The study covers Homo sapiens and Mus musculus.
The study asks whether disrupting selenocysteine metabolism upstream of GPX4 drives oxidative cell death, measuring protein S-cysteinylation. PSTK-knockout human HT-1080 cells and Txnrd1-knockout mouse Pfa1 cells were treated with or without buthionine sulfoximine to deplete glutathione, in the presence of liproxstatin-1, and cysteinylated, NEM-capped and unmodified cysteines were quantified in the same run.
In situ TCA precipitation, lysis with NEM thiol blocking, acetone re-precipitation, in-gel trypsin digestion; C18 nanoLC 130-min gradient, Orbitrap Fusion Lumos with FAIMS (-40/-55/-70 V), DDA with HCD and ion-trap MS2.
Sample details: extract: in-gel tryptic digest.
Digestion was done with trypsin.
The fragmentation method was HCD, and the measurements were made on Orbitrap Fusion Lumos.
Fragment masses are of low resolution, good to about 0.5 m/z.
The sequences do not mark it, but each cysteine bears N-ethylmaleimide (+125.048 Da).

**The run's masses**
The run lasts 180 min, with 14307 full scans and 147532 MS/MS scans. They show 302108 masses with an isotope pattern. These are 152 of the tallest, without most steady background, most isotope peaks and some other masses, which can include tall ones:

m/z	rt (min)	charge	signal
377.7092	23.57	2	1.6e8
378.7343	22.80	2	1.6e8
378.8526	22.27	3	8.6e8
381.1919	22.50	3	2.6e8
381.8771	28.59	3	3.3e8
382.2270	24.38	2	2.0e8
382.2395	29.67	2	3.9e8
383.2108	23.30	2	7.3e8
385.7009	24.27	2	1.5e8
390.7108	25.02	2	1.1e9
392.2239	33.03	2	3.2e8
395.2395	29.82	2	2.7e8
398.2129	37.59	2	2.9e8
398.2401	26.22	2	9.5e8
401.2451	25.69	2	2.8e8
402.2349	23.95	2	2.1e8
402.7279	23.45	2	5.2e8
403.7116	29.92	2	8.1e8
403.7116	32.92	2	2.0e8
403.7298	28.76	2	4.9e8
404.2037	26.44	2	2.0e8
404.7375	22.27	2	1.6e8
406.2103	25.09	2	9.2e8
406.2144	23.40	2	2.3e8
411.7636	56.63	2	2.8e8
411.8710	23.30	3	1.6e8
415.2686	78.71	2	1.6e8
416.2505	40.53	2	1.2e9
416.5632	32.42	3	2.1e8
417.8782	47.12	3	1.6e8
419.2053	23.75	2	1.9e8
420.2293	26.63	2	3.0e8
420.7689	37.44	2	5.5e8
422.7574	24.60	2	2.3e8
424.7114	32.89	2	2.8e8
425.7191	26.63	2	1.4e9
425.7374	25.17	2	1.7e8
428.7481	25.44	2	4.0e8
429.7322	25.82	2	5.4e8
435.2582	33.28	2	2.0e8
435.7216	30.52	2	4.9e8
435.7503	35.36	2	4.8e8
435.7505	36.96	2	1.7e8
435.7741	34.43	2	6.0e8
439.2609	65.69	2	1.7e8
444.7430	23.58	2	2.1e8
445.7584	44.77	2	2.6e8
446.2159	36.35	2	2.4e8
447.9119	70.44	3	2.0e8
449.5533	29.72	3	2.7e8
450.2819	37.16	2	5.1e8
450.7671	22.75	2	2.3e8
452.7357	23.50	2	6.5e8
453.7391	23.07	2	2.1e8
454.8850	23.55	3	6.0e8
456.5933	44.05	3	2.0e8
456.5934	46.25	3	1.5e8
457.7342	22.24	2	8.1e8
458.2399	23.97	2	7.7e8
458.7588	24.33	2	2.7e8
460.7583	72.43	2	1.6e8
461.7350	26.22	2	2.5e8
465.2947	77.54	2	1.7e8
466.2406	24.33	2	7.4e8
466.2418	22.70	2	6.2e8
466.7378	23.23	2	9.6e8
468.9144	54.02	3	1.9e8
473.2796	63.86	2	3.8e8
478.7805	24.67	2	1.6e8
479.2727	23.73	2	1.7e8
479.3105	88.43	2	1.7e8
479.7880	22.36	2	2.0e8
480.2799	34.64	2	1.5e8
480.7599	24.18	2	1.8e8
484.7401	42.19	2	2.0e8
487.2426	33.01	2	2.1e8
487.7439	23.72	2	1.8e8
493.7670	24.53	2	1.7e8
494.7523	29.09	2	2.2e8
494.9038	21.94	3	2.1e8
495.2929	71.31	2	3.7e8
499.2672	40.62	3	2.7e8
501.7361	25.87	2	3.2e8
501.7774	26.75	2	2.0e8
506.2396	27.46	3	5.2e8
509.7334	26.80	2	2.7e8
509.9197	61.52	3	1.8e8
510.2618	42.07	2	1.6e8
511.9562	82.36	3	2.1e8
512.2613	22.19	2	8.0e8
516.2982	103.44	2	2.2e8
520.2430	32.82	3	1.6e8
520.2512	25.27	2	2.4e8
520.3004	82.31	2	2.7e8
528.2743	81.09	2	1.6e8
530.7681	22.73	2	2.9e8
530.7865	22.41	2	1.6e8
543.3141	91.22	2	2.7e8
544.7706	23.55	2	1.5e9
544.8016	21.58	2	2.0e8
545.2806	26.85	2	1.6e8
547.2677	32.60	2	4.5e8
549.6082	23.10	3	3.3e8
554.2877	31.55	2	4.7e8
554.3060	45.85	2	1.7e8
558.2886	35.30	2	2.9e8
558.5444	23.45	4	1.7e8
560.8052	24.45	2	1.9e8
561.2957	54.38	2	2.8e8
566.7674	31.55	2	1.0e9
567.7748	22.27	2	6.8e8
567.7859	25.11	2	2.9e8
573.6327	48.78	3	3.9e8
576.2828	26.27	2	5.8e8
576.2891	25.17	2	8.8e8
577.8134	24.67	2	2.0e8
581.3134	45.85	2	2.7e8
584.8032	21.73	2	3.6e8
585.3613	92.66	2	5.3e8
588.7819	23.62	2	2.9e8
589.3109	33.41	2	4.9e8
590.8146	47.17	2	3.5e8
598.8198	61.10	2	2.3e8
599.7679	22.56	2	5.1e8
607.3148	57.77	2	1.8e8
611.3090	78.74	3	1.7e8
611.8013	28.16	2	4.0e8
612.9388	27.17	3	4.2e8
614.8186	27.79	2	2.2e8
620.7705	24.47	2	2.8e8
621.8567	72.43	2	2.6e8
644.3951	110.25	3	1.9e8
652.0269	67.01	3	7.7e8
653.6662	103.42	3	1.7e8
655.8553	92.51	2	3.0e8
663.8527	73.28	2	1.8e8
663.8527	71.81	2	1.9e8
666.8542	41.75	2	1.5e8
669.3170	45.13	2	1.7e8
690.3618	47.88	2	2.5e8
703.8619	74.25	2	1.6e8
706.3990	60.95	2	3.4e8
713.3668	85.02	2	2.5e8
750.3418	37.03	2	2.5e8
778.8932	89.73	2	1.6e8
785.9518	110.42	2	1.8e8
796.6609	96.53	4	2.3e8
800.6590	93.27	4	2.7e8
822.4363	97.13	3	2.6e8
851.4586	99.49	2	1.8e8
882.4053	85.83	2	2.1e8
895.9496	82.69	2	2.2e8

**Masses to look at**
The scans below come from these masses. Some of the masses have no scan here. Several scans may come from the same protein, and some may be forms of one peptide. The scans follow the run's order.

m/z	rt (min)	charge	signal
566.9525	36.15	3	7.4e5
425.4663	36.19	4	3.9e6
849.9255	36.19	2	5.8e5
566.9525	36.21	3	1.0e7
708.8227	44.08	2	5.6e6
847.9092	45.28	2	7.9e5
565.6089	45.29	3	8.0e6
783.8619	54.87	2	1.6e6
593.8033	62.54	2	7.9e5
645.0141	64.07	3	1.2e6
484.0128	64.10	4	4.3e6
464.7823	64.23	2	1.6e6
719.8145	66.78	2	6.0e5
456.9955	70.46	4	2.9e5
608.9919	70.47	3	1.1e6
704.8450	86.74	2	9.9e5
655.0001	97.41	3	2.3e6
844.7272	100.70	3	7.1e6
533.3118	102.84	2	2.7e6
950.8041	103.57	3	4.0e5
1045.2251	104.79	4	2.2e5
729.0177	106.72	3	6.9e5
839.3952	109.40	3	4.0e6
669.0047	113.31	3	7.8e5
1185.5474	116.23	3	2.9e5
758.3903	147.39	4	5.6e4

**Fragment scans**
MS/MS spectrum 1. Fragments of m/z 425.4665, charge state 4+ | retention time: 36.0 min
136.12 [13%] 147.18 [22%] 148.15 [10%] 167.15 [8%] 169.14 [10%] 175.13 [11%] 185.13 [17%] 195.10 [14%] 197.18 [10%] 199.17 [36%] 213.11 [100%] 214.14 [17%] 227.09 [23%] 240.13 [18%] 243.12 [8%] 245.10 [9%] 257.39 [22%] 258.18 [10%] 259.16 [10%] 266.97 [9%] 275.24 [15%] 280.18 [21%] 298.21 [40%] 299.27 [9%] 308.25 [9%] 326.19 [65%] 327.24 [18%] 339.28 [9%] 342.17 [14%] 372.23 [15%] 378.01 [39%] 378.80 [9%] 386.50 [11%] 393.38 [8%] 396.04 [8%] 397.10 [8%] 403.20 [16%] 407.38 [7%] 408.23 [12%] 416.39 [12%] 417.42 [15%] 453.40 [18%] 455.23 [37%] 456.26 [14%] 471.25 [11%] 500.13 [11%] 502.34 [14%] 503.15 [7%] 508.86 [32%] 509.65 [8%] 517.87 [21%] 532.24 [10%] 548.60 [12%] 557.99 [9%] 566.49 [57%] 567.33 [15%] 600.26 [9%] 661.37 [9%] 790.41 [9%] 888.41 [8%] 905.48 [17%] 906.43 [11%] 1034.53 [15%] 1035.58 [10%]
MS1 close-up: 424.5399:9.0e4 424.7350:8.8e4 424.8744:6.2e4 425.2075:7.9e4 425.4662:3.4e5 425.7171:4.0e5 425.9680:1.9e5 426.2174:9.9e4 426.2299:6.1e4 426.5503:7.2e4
Match: [Delta:H(2)C(2)]-EGLELPEDEEEKKK [highly likely, 90%]
Assignments:
147.18	y1
185.13	a2
195.10	b2-H2O
213.11	b2
275.24	y2
298.21	a3
326.19	b3
378.01	y9 3+
396.04	y6 2+
403.20	y3
453.40	y7 2+
455.23	b4 or b8 2+
508.86	y8-H2O 2+
517.87	y8 2+
532.24	y4
566.49	y9 2+
661.37	y5
790.41	y6
888.41	y7-NH3
905.48	y7
906.43	y7 isotope
1034.53	y8
1035.58	y8 isotope

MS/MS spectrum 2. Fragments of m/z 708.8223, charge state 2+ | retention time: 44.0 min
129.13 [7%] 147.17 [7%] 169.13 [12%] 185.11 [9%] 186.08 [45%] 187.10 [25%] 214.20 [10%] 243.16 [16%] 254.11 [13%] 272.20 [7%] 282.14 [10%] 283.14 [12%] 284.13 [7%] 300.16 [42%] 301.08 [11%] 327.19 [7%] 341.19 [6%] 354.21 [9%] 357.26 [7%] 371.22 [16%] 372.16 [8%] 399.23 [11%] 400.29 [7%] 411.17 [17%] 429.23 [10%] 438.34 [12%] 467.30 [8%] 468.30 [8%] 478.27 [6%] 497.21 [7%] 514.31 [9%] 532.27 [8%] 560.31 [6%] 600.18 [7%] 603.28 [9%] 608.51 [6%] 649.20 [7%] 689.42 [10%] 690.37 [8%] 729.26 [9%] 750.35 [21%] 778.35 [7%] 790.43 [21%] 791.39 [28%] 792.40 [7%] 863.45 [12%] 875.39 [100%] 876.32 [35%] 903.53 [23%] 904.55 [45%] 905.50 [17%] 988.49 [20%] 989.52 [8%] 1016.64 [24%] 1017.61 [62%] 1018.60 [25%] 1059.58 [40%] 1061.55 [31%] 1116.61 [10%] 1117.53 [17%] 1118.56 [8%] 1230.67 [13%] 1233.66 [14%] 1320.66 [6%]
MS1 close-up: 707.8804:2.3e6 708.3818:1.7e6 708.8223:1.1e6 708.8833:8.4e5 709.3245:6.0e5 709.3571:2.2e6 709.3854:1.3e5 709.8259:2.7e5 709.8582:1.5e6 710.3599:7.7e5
Match: EGLELPEDEEEK [almost certain, 99%]
Assignments:
129.13	y1-H2O
147.17	y1
169.13	b2-H2O
187.10	b2
272.20	a3
282.14	b3-H2O
283.14	b3-NH3
300.16	b3
411.17	b4-H2O
429.23	b4
438.34	y7 2+
514.31	a5
649.20	y5
750.35	b7-H2O
778.35	y6
875.39	y7
876.32	y7 isotope
988.49	y8
989.52	y8 isotope
1117.53	y9
1118.56	y9 isotope
1230.67	y10

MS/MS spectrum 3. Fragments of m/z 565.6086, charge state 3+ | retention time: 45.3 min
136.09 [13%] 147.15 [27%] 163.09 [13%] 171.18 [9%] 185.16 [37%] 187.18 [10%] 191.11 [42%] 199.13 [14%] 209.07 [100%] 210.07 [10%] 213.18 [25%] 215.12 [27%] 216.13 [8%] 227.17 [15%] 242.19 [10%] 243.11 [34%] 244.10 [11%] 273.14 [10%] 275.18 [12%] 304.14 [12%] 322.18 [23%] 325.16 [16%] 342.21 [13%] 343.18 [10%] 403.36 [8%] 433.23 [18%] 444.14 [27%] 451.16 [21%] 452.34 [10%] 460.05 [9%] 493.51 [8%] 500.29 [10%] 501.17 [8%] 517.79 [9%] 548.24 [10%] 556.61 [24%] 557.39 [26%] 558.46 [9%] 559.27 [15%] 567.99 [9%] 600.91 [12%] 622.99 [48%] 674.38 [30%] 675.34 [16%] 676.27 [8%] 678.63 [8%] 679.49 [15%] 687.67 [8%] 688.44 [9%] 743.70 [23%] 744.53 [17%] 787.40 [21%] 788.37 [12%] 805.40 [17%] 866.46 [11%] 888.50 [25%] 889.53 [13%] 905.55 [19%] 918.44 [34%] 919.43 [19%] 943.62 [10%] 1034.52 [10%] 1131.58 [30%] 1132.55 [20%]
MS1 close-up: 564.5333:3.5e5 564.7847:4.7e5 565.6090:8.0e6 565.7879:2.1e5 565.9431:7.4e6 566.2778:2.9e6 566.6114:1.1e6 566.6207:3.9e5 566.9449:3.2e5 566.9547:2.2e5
Against scan 1, this peptide measures about 4.03 Da lighter. The peaks in common include that scan's y1, y2 and y3. Moved by the same mass: that scan's b2 to 209.07, b3 to 322.18.
Match: EGLELPEDEEEKKK and a sodium ion in place of a proton (+21.982 Da), position not fixed by the fragments [highly likely, 90%]
Assignments:
147.15	y1
191.11	b2-H2O
209.07	b2
275.18	y2
304.14	b3-H2O
322.18	b3
403.36	y3
433.23	b4-H2O
451.16	b4
517.79	y8 2+ or b9 2+
622.99	y10 2+
687.67	y11 2+
888.50	y7-NH3
889.53	y7-NH3 isotope
905.55	y7 or b8
1034.52	y8 or b9
1131.58	y9
1132.55	y9 isotope

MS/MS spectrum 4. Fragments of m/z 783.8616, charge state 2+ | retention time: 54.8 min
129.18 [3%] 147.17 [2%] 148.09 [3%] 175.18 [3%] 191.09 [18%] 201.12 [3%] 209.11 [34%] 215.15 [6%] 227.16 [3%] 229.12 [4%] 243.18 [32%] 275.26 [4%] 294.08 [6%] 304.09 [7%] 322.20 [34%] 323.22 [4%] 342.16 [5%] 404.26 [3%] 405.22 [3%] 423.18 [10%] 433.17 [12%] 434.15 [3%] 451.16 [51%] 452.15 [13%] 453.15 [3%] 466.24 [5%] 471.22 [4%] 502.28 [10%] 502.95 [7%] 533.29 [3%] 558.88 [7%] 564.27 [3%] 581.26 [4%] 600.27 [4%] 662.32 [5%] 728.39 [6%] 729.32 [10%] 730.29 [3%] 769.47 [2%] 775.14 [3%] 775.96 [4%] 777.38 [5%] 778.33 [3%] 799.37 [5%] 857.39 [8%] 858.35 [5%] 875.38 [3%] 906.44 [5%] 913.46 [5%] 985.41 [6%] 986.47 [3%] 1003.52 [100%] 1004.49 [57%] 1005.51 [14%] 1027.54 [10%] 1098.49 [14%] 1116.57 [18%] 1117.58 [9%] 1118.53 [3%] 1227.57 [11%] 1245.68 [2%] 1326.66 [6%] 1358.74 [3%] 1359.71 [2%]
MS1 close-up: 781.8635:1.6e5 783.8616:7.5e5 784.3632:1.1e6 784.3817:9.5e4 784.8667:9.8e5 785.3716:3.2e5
Relative to scan 3, the neutral mass is about 128.10 Da lighter. Recurring here: scan 3's b2, b3, b4, y1 and y2. Shifted by that mass, divided by the ion's charge: that scan's y9 to 1003.52 (y8 here), y10 2+ to 558.88 (y9 2+ here).
Match: EGLELPEDEEEKK, carrying a sodium ion in place of a proton (+21.982 Da) at an undetermined site [highly likely, 90%]
Assignments:
129.18	y1-H2O
147.17	y1
191.09	b2-H2O
209.11	b2
275.26	y2
304.09	b3-H2O
322.20	b3
404.26	y3
423.18	a4
433.17	b4-H2O
434.15	b4-H2O isotope
451.16	b4
452.15	b4 isotope
502.28	y8 2+
533.29	y4
558.88	y9 2+
564.27	b5
662.32	y5
777.38	y6
778.33	y6 isotope
906.44	y7
985.41	y8-H2O
1003.52	y8
1004.49	y8 isotope
1098.49	y9-H2O
1116.57	y9
1117.58	y9 isotope
1227.57	y10-H2O
1245.68	y10
1358.74	y11
1359.71	y11 isotope

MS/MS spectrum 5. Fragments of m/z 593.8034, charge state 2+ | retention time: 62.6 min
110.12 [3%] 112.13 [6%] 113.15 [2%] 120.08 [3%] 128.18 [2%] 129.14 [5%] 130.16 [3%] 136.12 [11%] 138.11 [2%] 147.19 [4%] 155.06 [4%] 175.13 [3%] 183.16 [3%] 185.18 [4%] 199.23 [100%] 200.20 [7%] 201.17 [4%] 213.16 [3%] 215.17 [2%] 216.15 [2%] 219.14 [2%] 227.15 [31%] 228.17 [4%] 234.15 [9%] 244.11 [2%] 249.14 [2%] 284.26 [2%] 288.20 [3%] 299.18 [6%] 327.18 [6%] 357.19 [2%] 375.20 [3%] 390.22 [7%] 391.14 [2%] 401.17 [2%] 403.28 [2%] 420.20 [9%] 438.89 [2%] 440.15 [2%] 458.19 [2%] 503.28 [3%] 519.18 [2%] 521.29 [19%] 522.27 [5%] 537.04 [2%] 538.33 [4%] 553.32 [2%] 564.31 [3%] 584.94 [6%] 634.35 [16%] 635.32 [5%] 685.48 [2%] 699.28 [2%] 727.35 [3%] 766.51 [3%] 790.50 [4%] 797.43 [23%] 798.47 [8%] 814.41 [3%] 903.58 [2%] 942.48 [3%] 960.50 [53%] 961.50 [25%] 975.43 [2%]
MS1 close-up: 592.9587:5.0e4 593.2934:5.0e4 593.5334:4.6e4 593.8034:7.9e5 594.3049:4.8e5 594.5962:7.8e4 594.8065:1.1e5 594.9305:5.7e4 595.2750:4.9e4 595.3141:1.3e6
Match: [Delta:H(2)C(2)]-SIYYITGESK [more likely than not, 75%]; another sequence or form [less likely, 25%]
Assignments:
129.14	y1-H2O
136.12	imm(Y)
147.19	y1
199.23	a2
216.15	y2-H2O
227.15	b2
234.15	y2
390.22	b3
391.14	b3 isotope
403.28	y4-NH3
420.20	y4
503.28	y5-H2O
521.29	y5
522.27	y5 isotope
553.32	b4
634.35	y6
635.32	y6 isotope
797.43	y7
798.47	y7 isotope
942.48	y8-H2O
960.50	y8
961.50	y8 isotope

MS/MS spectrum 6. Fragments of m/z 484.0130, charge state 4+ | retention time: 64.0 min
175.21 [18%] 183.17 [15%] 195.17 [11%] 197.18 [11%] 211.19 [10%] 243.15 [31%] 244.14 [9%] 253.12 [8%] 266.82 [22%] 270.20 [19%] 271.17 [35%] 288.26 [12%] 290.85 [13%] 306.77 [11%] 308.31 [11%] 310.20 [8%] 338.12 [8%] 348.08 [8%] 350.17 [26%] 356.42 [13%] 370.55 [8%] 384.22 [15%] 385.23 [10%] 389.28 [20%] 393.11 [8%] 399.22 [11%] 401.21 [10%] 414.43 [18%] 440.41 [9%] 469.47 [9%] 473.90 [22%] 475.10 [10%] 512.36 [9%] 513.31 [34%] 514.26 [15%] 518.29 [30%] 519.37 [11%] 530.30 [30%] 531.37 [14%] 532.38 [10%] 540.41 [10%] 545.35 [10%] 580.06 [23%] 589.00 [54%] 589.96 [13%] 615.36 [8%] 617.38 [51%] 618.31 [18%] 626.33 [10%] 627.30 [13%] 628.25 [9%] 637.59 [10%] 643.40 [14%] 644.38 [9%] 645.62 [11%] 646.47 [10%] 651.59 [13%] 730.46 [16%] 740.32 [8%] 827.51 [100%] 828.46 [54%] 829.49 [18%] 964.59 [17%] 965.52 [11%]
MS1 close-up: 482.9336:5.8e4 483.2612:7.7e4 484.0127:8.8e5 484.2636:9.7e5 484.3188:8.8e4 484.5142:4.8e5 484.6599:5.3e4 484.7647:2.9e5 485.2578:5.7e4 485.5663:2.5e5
Match: KHLEINPDHPIVETLR plus a sodium ion in place of a proton (+21.982 Da), site not determined [highly likely, 90%]
Assignments:
175.21	y1
195.17	y3 2+
270.20	y2-H2O
271.17	y2-NH3
288.26	y2
389.28	y3
414.43	y7 2+
513.31	b4-NH3
514.26	b4-NH3 isotope
518.29	y4
519.37	y4 isotope
530.30	b4
531.37	b4 isotope
540.41	y9 2+
589.00	y10 2+
615.36	a5
617.38	y5
618.31	y5 isotope
626.33	b5-NH3
643.40	b5
730.46	y6
827.51	y7
828.46	y7 isotope
964.59	y8
965.52	y8 isotope

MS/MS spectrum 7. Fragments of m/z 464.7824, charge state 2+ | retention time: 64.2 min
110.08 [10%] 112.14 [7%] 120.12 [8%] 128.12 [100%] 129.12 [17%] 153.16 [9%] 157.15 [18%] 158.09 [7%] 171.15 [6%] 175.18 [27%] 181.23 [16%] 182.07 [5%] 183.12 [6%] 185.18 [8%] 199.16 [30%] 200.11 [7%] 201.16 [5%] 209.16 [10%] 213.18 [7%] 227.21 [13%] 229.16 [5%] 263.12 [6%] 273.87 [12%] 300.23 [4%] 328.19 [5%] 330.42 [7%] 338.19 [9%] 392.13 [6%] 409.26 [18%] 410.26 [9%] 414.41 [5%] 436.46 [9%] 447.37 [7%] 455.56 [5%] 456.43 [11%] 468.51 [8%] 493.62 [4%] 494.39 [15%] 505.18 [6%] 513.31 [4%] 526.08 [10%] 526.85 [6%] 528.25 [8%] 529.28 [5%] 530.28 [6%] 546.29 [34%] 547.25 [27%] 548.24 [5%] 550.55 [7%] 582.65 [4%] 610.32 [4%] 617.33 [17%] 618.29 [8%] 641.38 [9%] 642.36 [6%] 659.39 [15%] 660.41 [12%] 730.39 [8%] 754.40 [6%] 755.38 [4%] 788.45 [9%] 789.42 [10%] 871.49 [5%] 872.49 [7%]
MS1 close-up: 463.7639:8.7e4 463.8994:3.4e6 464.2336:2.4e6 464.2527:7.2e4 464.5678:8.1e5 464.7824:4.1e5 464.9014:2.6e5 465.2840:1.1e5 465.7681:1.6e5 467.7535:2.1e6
Match: RLEELLR [more likely than not, 65%]; [Acetyl]-RLSELLR [less likely, 10%]; another sequence or form [less likely, 25%]
Assignments, assuming the first:
157.15	y1-H2O
175.18	y1
513.31	y4-NH3
528.25	b4
530.28	y4
641.38	b5
659.39	y5

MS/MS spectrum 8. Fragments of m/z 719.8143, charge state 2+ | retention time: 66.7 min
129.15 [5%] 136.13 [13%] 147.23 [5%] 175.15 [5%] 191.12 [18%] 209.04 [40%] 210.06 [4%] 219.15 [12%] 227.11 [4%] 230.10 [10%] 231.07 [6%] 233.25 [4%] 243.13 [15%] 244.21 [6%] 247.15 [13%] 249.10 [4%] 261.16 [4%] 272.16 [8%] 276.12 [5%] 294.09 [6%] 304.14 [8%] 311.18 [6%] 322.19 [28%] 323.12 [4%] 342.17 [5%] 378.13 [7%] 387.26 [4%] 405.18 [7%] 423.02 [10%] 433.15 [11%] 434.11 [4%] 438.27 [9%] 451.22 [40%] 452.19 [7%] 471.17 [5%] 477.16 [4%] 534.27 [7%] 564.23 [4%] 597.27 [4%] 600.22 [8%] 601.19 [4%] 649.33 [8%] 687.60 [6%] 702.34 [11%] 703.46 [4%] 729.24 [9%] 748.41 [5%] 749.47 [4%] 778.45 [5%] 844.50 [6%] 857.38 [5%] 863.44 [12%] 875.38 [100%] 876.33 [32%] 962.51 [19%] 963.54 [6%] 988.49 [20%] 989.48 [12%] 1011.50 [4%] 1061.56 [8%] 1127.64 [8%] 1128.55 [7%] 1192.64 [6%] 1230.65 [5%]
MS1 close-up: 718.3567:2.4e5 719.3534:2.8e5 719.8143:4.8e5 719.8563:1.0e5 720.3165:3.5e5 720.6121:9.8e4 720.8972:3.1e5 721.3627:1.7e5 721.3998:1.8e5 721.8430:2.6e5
Against scan 2, this peptide measures about 21.98 Da heavier. Recurring here: scan 2's y1, y5, y6, y7, y7 2+, y8 and y10. Moved by the same mass: scan 2's b2 to 209.04, b3 to 322.19, b4 to 451.22.
Match: EGLELPEDEEEK + a sodium ion in place of a proton (+21.982 Da) (site open) [highly likely, 90%]
Assignments:
129.15	y1-H2O
147.23	y1
191.12	b2-H2O
209.04	b2
276.12	y2
294.09	a3
304.14	b3-H2O
322.19	b3
387.26	y3-H2O
405.18	y3
433.15	b4-H2O
434.11	b4-H2O isotope
438.27	y7 2+
451.22	b4
452.19	b4 isotope
534.27	y4
564.23	b5
649.33	y5
778.45	y6
857.38	y7-H2O
875.38	y7
876.33	y7 isotope
988.49	y8
989.48	y8 isotope
1230.65	y10

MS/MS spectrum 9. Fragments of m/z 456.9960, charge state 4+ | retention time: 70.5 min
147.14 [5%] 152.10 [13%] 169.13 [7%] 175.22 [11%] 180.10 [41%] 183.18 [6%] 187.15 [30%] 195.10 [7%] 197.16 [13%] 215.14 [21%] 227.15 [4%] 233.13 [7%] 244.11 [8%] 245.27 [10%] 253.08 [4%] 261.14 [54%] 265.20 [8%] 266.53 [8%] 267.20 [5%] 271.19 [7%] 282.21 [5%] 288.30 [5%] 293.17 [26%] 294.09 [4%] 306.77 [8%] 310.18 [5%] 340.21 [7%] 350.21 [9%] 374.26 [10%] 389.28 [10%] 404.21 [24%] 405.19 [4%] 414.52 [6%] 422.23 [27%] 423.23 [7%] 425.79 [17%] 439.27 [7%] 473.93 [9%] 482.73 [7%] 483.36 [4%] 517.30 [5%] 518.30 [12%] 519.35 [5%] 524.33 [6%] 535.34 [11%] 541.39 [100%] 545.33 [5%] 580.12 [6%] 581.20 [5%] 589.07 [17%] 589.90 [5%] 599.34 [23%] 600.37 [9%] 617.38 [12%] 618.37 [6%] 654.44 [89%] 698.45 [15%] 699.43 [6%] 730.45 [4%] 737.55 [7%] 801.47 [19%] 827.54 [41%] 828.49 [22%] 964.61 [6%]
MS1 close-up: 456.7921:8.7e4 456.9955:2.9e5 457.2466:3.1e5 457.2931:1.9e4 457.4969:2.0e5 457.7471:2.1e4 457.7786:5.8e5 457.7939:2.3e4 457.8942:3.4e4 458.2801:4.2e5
Compared with scan 6, this peptide measures about 108.07 Da lighter. The peaks in common include that scan's y3 2+, y4, y5, y6, y7, y7 2+, y8 and y10 2+. Shifted by that mass: scan 6's b4 to 422.23 (b3 here), b5 to 535.34 (b4 here).
Match: [Acetyl]-HLEINPDHPIVETLR [highly likely, 85%]; another sequence or form [less likely, 15%]
Assignments:
147.14	b2 2+
152.10	a1
175.22	y1
180.10	b1
195.10	y3 2+
265.20	a2
271.19	y2-NH3
288.30	y2
293.17	b2
389.28	y3
404.21	b3-H2O
405.19	b3-H2O isotope
414.52	y7 2+
422.23	b3
423.23	b3 isotope
482.73	y8 2+
517.30	b4-H2O
518.30	y4
519.35	y4 isotope
535.34	b4
589.07	y10 2+
599.34	y5-H2O
617.38	y5
618.37	y5 isotope
654.44	b11 2+
730.45	y6
827.54	y7
828.49	y7 isotope
964.61	y8

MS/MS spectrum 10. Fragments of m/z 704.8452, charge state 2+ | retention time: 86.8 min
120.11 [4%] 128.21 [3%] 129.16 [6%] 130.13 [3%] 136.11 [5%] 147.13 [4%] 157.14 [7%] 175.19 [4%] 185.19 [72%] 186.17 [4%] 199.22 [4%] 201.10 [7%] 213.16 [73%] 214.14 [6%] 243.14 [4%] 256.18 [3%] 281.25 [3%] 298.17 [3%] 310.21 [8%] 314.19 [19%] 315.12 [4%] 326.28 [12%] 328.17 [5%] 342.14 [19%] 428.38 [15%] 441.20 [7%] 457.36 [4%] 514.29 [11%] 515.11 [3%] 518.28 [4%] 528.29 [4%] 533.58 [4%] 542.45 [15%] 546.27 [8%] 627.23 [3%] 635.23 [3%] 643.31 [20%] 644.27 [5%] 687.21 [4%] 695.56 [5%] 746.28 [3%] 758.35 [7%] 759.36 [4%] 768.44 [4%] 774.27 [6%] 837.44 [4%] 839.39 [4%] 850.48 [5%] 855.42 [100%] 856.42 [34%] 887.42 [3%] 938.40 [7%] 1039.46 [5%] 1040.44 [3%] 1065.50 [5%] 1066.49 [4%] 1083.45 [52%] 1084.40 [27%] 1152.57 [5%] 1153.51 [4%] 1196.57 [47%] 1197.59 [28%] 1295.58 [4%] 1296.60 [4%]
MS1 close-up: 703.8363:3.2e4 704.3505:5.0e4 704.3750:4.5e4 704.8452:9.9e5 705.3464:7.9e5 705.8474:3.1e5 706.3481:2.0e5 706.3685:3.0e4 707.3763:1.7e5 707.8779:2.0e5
Match: LVICPDEGFYK [almost certain, 99%]
Assignments:
120.11	imm(F)
129.16	y1-H2O
136.11	imm(Y)
147.13	y1
185.19	a2
213.16	b2
310.21	y2
326.28	b3
428.38	y7 2+
457.36	y3
514.29	y4
515.11	y4 isotope
542.45	y8 2+
643.31	y5
644.27	y5 isotope
758.35	y6
759.36	y6 isotope
837.44	y7-H2O
855.42	y7
856.42	y7 isotope
1065.50	y8-H2O
1083.45	y8
1084.40	y8 isotope
1196.57	y9
1197.59	y9 isotope
1295.58	y10
1296.60	y10 isotope

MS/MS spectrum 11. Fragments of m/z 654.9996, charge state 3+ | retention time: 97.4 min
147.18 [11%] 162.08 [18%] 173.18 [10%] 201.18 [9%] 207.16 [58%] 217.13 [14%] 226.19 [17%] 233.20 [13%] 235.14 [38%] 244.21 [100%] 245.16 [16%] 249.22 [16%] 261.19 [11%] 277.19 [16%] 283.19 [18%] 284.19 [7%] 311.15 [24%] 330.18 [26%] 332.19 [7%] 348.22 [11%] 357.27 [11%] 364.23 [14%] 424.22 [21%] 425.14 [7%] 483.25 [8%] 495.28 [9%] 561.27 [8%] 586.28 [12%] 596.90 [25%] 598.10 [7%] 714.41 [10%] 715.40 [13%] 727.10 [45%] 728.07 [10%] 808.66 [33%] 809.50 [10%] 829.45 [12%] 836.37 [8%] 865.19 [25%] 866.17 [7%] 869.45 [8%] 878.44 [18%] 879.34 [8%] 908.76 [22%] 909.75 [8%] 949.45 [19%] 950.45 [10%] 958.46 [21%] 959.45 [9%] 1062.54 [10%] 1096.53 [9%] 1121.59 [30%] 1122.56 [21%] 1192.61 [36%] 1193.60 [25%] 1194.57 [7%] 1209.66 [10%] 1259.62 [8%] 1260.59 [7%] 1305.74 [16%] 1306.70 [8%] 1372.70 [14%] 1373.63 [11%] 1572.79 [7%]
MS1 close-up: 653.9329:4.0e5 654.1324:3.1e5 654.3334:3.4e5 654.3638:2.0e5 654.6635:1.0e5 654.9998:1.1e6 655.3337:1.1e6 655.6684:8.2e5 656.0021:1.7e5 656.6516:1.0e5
Match: FSLYFLAYEDKNDIPK [almost certain, 99%]
Assignments:
147.18	y1
207.16	a2
217.13	b2-H2O
226.19	y2-H2O
235.14	b2
244.21	y2
330.18	b3-H2O
348.22	b3
357.27	y3
483.25	a4
561.27	y9 2+
586.28	y5
596.90	y10 2+
714.41	y6
727.10	y12 2+
808.66	y13 2+
829.45	y7
865.19	y14 2+
908.76	y15 2+ or b15 2+
958.46	y8
959.45	y8 isotope
1121.59	y9
1122.56	y9 isotope
1192.61	y10
1193.60	y10 isotope
1305.74	y11
1306.70	y11 isotope

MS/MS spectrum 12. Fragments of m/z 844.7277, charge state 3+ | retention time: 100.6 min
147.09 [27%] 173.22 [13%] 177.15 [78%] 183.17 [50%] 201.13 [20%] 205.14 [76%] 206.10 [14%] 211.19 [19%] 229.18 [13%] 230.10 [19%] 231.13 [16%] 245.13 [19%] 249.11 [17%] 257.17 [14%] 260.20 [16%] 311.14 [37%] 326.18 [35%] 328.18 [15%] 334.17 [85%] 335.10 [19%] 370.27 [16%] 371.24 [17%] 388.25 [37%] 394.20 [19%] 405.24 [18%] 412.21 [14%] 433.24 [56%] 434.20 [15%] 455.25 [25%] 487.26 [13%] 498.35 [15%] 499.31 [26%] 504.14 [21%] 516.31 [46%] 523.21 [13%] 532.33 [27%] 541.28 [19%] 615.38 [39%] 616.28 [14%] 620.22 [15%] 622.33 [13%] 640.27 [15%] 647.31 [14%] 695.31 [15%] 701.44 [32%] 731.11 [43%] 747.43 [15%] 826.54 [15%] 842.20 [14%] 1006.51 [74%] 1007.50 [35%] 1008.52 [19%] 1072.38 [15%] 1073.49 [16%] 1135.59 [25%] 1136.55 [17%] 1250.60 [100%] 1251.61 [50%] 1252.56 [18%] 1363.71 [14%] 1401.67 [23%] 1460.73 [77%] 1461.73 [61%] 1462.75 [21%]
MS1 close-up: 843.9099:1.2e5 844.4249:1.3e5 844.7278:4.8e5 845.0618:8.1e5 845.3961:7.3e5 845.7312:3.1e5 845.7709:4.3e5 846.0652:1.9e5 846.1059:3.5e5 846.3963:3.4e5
Match: GFEVVYM[Oxidation]TEPIDEYCVQQLK [almost certain, 98%]
Assignments:
147.09	y1
177.15	a2
205.14	b2
260.20	y2
334.17	b3
370.27	y3-H2O
371.24	y3-NH3
388.25	y3
405.24	a4
433.24	b4
434.20	b4 isotope
498.35	y4-H2O
499.31	y4-NH3
516.31	y4
532.33	b5
615.38	y5
616.28	y5 isotope
695.31	b6
731.11	y11 2+
1006.51	y7
1007.50	y7 isotope
1072.38	b9
1135.59	y8
1136.55	y8 isotope
1250.60	y9
1251.61	y9 isotope
1363.71	y10
1460.73	y11
1461.73	y11 isotope

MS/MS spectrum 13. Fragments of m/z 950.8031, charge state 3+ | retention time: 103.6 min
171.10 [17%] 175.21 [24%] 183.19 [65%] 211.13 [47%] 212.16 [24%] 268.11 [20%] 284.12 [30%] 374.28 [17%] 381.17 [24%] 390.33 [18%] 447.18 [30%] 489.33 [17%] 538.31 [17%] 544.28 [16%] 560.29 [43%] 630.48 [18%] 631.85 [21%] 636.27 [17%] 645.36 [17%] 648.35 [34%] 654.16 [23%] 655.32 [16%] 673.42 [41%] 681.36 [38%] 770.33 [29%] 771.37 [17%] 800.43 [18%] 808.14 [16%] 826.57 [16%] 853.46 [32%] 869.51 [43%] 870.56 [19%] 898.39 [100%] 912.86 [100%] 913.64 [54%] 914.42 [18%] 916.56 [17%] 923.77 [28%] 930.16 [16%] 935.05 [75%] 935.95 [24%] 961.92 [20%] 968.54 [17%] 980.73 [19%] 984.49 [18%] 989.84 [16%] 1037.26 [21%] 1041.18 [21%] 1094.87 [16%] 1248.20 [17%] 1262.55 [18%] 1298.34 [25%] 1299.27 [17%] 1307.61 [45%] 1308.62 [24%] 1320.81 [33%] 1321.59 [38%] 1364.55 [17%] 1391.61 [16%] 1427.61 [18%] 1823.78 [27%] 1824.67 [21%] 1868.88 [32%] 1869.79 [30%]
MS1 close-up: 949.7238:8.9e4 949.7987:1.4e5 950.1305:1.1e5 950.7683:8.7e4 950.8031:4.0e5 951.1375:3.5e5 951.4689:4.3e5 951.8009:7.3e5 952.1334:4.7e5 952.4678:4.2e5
Match: no confident match

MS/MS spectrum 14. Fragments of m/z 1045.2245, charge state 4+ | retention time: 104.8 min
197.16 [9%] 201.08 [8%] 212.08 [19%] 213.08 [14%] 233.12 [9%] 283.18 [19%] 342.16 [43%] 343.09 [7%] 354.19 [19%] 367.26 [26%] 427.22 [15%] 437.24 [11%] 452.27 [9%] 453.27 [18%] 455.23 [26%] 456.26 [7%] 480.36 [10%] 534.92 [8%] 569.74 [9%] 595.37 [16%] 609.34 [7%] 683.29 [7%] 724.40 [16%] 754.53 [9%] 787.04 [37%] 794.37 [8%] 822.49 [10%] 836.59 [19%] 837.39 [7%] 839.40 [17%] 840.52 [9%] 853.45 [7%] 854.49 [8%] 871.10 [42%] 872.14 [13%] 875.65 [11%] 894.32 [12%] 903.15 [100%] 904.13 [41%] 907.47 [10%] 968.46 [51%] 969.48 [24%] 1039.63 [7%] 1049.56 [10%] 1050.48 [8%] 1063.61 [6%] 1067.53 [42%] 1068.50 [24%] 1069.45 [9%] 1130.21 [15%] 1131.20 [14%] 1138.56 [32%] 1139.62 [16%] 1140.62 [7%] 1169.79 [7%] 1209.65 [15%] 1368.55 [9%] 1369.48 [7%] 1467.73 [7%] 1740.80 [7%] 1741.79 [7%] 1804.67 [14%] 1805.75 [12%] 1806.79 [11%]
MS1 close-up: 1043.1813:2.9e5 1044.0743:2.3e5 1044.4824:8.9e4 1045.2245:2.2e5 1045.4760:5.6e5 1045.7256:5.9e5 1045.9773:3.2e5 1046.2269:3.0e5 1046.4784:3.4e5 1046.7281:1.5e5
Match: [Delta:H(2)C(2)]-LGLGIDEDEVAAEEPNAAVPDEIPPLEGDEDASRM[Oxidation]EEVD [about even, 40%]; another sequence or form [about even, 60%]
Assignments:
197.16	b2
233.12	y2
367.26	b4
480.36	b5
595.37	b6
724.40	b7
794.37	y6
839.40	b8
840.52	b8 isotope
854.49	y15 2+
875.65	b17 2+
903.15	y16 2+
968.46	b9
969.48	b9 isotope
1039.63	a10
1049.56	b10-H2O
1050.48	b10-H2O isotope
1067.53	b10 or y9
1130.21	y20 2+
1138.56	b11
1139.62	b11 isotope
1209.65	b12
1368.55	y12
1369.48	y12 isotope
1467.73	b14
1804.67	y16
1805.75	y16 isotope

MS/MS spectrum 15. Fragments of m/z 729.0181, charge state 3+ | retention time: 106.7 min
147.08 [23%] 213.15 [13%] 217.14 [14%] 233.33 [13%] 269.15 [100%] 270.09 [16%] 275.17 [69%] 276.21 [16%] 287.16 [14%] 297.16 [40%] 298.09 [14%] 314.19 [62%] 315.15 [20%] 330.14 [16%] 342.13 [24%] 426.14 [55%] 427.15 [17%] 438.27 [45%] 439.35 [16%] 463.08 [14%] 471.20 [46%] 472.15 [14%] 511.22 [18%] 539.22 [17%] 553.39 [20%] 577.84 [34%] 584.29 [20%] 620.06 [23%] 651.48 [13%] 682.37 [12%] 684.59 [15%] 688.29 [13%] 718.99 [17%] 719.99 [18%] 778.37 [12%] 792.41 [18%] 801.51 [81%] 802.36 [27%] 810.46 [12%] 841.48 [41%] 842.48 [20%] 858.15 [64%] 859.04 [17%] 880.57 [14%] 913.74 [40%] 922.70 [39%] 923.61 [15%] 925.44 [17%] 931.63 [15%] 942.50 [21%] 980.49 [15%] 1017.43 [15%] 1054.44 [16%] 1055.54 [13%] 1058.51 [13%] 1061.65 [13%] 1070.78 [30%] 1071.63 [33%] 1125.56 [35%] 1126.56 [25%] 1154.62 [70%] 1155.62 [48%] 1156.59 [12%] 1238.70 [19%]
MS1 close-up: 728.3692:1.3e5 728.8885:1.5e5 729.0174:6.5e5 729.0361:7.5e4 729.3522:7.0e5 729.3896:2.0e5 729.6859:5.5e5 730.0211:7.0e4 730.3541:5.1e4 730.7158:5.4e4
Match: CLELFSELAEDKEN[Deamidated]YKK [almost certain, 98%]
Assignments:
147.08	y1
275.17	y2
314.19	a2
342.13	b2
438.27	y3
439.35	y3 isotope
471.20	b3
472.15	b3 isotope
553.39	y4
584.29	b4
620.06	y10 2+
682.37	y5
684.59	y11 2+
688.29	b11 2+
718.99	y12-H2O 2+
792.41	y6-H2O or y13-H2O 2+
801.51	y13 2+
810.46	y6
858.15	y14 2+
922.70	y15 2+
925.44	y7
1054.44	y8
1055.54	y8 isotope
1125.56	y9
1126.56	y9 isotope
1238.70	y10

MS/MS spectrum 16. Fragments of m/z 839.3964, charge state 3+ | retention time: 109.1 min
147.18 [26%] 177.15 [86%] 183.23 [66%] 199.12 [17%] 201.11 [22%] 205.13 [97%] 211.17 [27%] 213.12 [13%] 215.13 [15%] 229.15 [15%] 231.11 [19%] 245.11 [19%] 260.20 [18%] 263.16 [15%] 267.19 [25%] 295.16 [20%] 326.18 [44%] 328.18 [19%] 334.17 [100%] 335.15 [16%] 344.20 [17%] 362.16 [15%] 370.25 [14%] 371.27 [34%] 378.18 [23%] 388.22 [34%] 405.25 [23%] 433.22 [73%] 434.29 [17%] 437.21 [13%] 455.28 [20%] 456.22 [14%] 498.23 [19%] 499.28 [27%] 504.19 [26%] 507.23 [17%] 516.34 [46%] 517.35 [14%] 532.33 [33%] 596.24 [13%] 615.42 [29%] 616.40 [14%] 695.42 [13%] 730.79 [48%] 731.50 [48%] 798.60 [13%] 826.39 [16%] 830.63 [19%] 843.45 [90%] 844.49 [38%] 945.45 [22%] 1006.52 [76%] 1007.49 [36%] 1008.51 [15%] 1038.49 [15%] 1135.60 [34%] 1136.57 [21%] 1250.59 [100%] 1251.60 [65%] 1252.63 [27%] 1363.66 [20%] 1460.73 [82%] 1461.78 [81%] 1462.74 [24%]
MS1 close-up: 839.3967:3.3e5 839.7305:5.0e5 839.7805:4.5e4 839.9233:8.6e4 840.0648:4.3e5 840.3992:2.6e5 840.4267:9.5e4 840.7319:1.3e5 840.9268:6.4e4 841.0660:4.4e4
Relative to scan 12, this peptide measures about 15.99 Da lighter. The peaks in common include scan 12's y4, y5, y7, y8, y9, y10, y11 and y11 2+.
Match: GFEVVYMTEPIDEYCVQQLK [almost certain, 98%]
Assignments:
147.18	y1
177.15	a2
205.13	b2
260.20	y2
334.17	b3
370.25	y3-H2O
371.27	y3-NH3
388.22	y3
405.25	a4
433.22	b4
434.29	b4 isotope
498.23	y4-H2O
499.28	y4-NH3
516.34	y4
517.35	y4 isotope
532.33	b5
615.42	y5
616.40	y5 isotope
695.42	b6
730.79	y11 2+
826.39	b7
843.45	y6
844.49	y6 isotope
1006.52	y7
1007.49	y7 isotope
1038.49	b9-H2O
1135.60	y8
1136.57	y8 isotope
1250.59	y9
1251.60	y9 isotope
1363.66	y10
1460.73	y11
1461.78	y11 isotope

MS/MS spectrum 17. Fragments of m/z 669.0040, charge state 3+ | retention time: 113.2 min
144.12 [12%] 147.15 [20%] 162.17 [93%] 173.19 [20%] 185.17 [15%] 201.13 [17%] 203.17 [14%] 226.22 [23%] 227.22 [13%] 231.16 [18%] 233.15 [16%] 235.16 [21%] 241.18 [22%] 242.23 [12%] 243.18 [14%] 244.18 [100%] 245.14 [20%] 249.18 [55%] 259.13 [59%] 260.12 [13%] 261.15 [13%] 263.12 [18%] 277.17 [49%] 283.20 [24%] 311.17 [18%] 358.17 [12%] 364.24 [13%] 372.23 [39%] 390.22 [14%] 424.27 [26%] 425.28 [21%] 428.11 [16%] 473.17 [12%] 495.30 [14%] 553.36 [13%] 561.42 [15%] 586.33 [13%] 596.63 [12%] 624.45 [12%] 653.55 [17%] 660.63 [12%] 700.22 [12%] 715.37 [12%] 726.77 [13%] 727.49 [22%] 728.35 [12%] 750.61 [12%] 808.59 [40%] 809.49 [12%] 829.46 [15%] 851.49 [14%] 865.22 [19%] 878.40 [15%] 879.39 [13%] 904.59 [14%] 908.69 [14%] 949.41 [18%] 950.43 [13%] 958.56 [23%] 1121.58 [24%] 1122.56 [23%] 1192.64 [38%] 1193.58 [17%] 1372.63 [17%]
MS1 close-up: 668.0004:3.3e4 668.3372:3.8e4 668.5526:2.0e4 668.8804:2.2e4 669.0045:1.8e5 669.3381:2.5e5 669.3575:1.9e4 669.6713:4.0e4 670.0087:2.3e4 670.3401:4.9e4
Relative to scan 11, the neutral mass is about 42.01 Da heavier. The peaks in common include scan 11's y7, y8, y9, y9 2+, y10, y12 2+, y13 2+ and y14 2+. Moved by the same mass: that scan's b2 to 277.17, b3 to 390.22.
Match: [Acetyl]-FSLYFLAYEDKNDIPK [highly likely, 85%]; another sequence or form [less likely, 15%]
Assignments:
147.15	y1
162.17	a1
226.22	y2-H2O
244.18	y2
249.18	a2
259.13	b2-H2O
277.17	b2
372.23	b3-H2O
390.22	b3
553.36	b4
561.42	y9 2+
586.33	y5
653.55	y11 2+
700.22	b5
726.77	y12 2+
808.59	y13 2+
829.46	y7
865.22	y14 2+
908.69	y15 2+
958.56	y8
1121.58	y9
1192.64	y10
1193.58	y10 isotope

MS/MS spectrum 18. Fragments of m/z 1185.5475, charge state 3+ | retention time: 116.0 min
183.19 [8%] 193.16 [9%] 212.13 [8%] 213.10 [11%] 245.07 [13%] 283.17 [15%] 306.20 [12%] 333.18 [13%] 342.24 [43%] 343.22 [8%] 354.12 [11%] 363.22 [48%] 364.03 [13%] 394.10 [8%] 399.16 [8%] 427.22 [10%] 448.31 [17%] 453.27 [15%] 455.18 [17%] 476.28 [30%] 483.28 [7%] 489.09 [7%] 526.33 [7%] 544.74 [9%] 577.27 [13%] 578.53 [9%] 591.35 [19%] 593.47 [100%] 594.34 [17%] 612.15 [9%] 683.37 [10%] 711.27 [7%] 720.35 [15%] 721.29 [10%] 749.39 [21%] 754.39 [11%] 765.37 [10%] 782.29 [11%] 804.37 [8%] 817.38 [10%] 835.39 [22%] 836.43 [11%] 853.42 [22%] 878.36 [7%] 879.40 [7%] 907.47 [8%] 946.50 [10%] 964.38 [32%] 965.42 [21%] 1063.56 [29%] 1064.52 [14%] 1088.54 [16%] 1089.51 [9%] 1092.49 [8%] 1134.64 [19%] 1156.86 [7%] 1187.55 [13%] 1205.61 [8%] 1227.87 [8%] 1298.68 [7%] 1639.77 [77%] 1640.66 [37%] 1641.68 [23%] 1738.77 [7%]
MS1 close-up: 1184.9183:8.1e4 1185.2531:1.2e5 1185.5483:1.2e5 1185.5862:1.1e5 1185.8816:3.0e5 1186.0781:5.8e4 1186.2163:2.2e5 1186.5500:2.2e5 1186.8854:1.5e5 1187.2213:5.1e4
Match: not identified

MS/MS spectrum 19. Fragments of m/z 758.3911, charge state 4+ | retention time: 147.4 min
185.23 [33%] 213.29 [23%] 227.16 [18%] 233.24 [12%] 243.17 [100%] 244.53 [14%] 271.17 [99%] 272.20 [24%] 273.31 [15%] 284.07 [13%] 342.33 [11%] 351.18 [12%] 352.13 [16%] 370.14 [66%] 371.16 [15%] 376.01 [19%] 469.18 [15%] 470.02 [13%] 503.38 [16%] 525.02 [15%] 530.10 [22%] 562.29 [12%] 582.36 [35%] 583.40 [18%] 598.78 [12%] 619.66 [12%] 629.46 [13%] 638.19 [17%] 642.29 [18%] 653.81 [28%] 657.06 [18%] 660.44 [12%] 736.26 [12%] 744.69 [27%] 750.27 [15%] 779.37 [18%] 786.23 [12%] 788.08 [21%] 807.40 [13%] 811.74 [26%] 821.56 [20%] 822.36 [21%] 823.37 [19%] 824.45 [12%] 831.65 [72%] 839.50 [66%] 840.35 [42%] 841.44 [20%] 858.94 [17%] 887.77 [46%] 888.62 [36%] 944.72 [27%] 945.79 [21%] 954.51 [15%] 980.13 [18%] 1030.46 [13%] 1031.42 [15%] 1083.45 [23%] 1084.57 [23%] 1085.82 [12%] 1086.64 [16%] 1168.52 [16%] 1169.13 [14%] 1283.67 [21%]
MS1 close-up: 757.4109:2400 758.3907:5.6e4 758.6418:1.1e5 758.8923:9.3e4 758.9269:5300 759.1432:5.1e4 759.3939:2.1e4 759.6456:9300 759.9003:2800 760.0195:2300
Match: [Acetyl]-DLVVLLFETALLSSGFSLEDPQTHSNR [more likely than not, 70%]; another sequence or form [less likely, 30%]
Assignments:
243.17	a2
271.17	b2
370.14	b3
371.16	b3 isotope
582.36	b5
583.40	b5 isotope
598.78	y10 2+
642.29	y11 2+
744.69	y13 2+
788.08	y14 2+
822.36	y15-H2O 2+ or y7-NH3
831.65	y15 2+
839.50	y7
840.35	y7 isotope
887.77	y16 2+ or y24 3+
944.72	y17 2+
954.51	y8
980.13	y18 2+
1083.45	y9
1168.52	y21 2+
1283.67	y11

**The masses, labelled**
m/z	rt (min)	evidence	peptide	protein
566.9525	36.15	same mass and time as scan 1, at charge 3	[Delta:H(2)C(2)]-EGLELPEDEEEKKK	HSP90AB1 (or a close relative)
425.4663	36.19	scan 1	[Delta:H(2)C(2)]-EGLELPEDEEEKKK	HSP90AB1 (or a close relative)
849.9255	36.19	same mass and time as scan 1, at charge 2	[Delta:H(2)C(2)]-EGLELPEDEEEKKK	HSP90AB1 (or a close relative)
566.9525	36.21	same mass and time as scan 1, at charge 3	[Delta:H(2)C(2)]-EGLELPEDEEEKKK	HSP90AB1 (or a close relative)
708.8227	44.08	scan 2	EGLELPEDEEEK	HSP90AB1 (or a close relative)
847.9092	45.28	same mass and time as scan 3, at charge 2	EGLELPEDEEEKKK, carrying a sodium ion in place of a proton (+21.982 Da) at an undetermined site	HSP90AB1 (or a close relative)
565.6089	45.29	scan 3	EGLELPEDEEEKKK plus a sodium ion in place of a proton (+21.982 Da), site not determined	HSP90AB1 (or a close relative)
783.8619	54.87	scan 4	EGLELPEDEEEKK, carrying a sodium ion in place of a proton (+21.982 Da) at an undetermined site	HSP90AB1 (or a close relative)
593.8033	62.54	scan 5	[Delta:H(2)C(2)]-SIYYITGESK (uncertain)	HSP90AB1 (or a close relative), if the peptide is right
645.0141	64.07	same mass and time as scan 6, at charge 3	KHLEINPDHPIVETLR and a sodium ion in place of a proton (+21.982 Da), position not fixed by the fragments	HSP90AB1
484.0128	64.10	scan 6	KHLEINPDHPIVETLR plus a sodium ion in place of a proton (+21.982 Da), site not determined	HSP90AB1
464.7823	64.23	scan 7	RLEELLR (uncertain)	MTREX (or a close relative), if the peptide is right
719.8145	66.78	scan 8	EGLELPEDEEEK and a sodium ion in place of a proton (+21.982 Da), position not fixed by the fragments	HSP90AB1 (or a close relative)
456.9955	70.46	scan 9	[Acetyl]-HLEINPDHPIVETLR	HSP90AB1
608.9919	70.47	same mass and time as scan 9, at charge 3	[Acetyl]-HLEINPDHPIVETLR	HSP90AB1
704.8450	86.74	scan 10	LVICPDEGFYK	UBE2M
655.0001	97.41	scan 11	FSLYFLAYEDKNDIPK	GLO1
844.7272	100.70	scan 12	GFEVVYM[Oxidation]TEPIDEYCVQQLK	HSP90AB1 (or a close relative)
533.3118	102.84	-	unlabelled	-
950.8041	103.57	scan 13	unlabelled	-
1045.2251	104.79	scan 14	[Delta:H(2)C(2)]-LGLGIDEDEVAAEEPNAAVPDEIPPLEGDEDASRM[Oxidation]EEVD (only a guess)	HSP90AB1, if the peptide is right
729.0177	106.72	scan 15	CLELFSELAEDKEN[Deamidated]YKK	HSP90AB1
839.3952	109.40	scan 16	GFEVVYMTEPIDEYCVQQLK	HSP90AB1 (or a close relative)
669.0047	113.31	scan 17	[Acetyl]-FSLYFLAYEDKNDIPK	GLO1
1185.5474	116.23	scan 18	unlabelled	-
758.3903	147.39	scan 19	[Acetyl]-DLVVLLFETALLSSGFSLEDPQTHSNR (uncertain)	HSP90AB1, if the peptide is right

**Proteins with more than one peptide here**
- Scans 1, 2, 3, 4, 6, 8, 9, 12, 15 and 16: 7 peptides of Heat shock protein HSP 90-beta (HSP90AB1, P08238, Homo sapiens). These scans cover residues 412-428, 507-526, 539-552 and 624-639 of its 724 residues. 4 of the peptides could also come from a close relative. Scans 5, 14 and 19 may belong here too.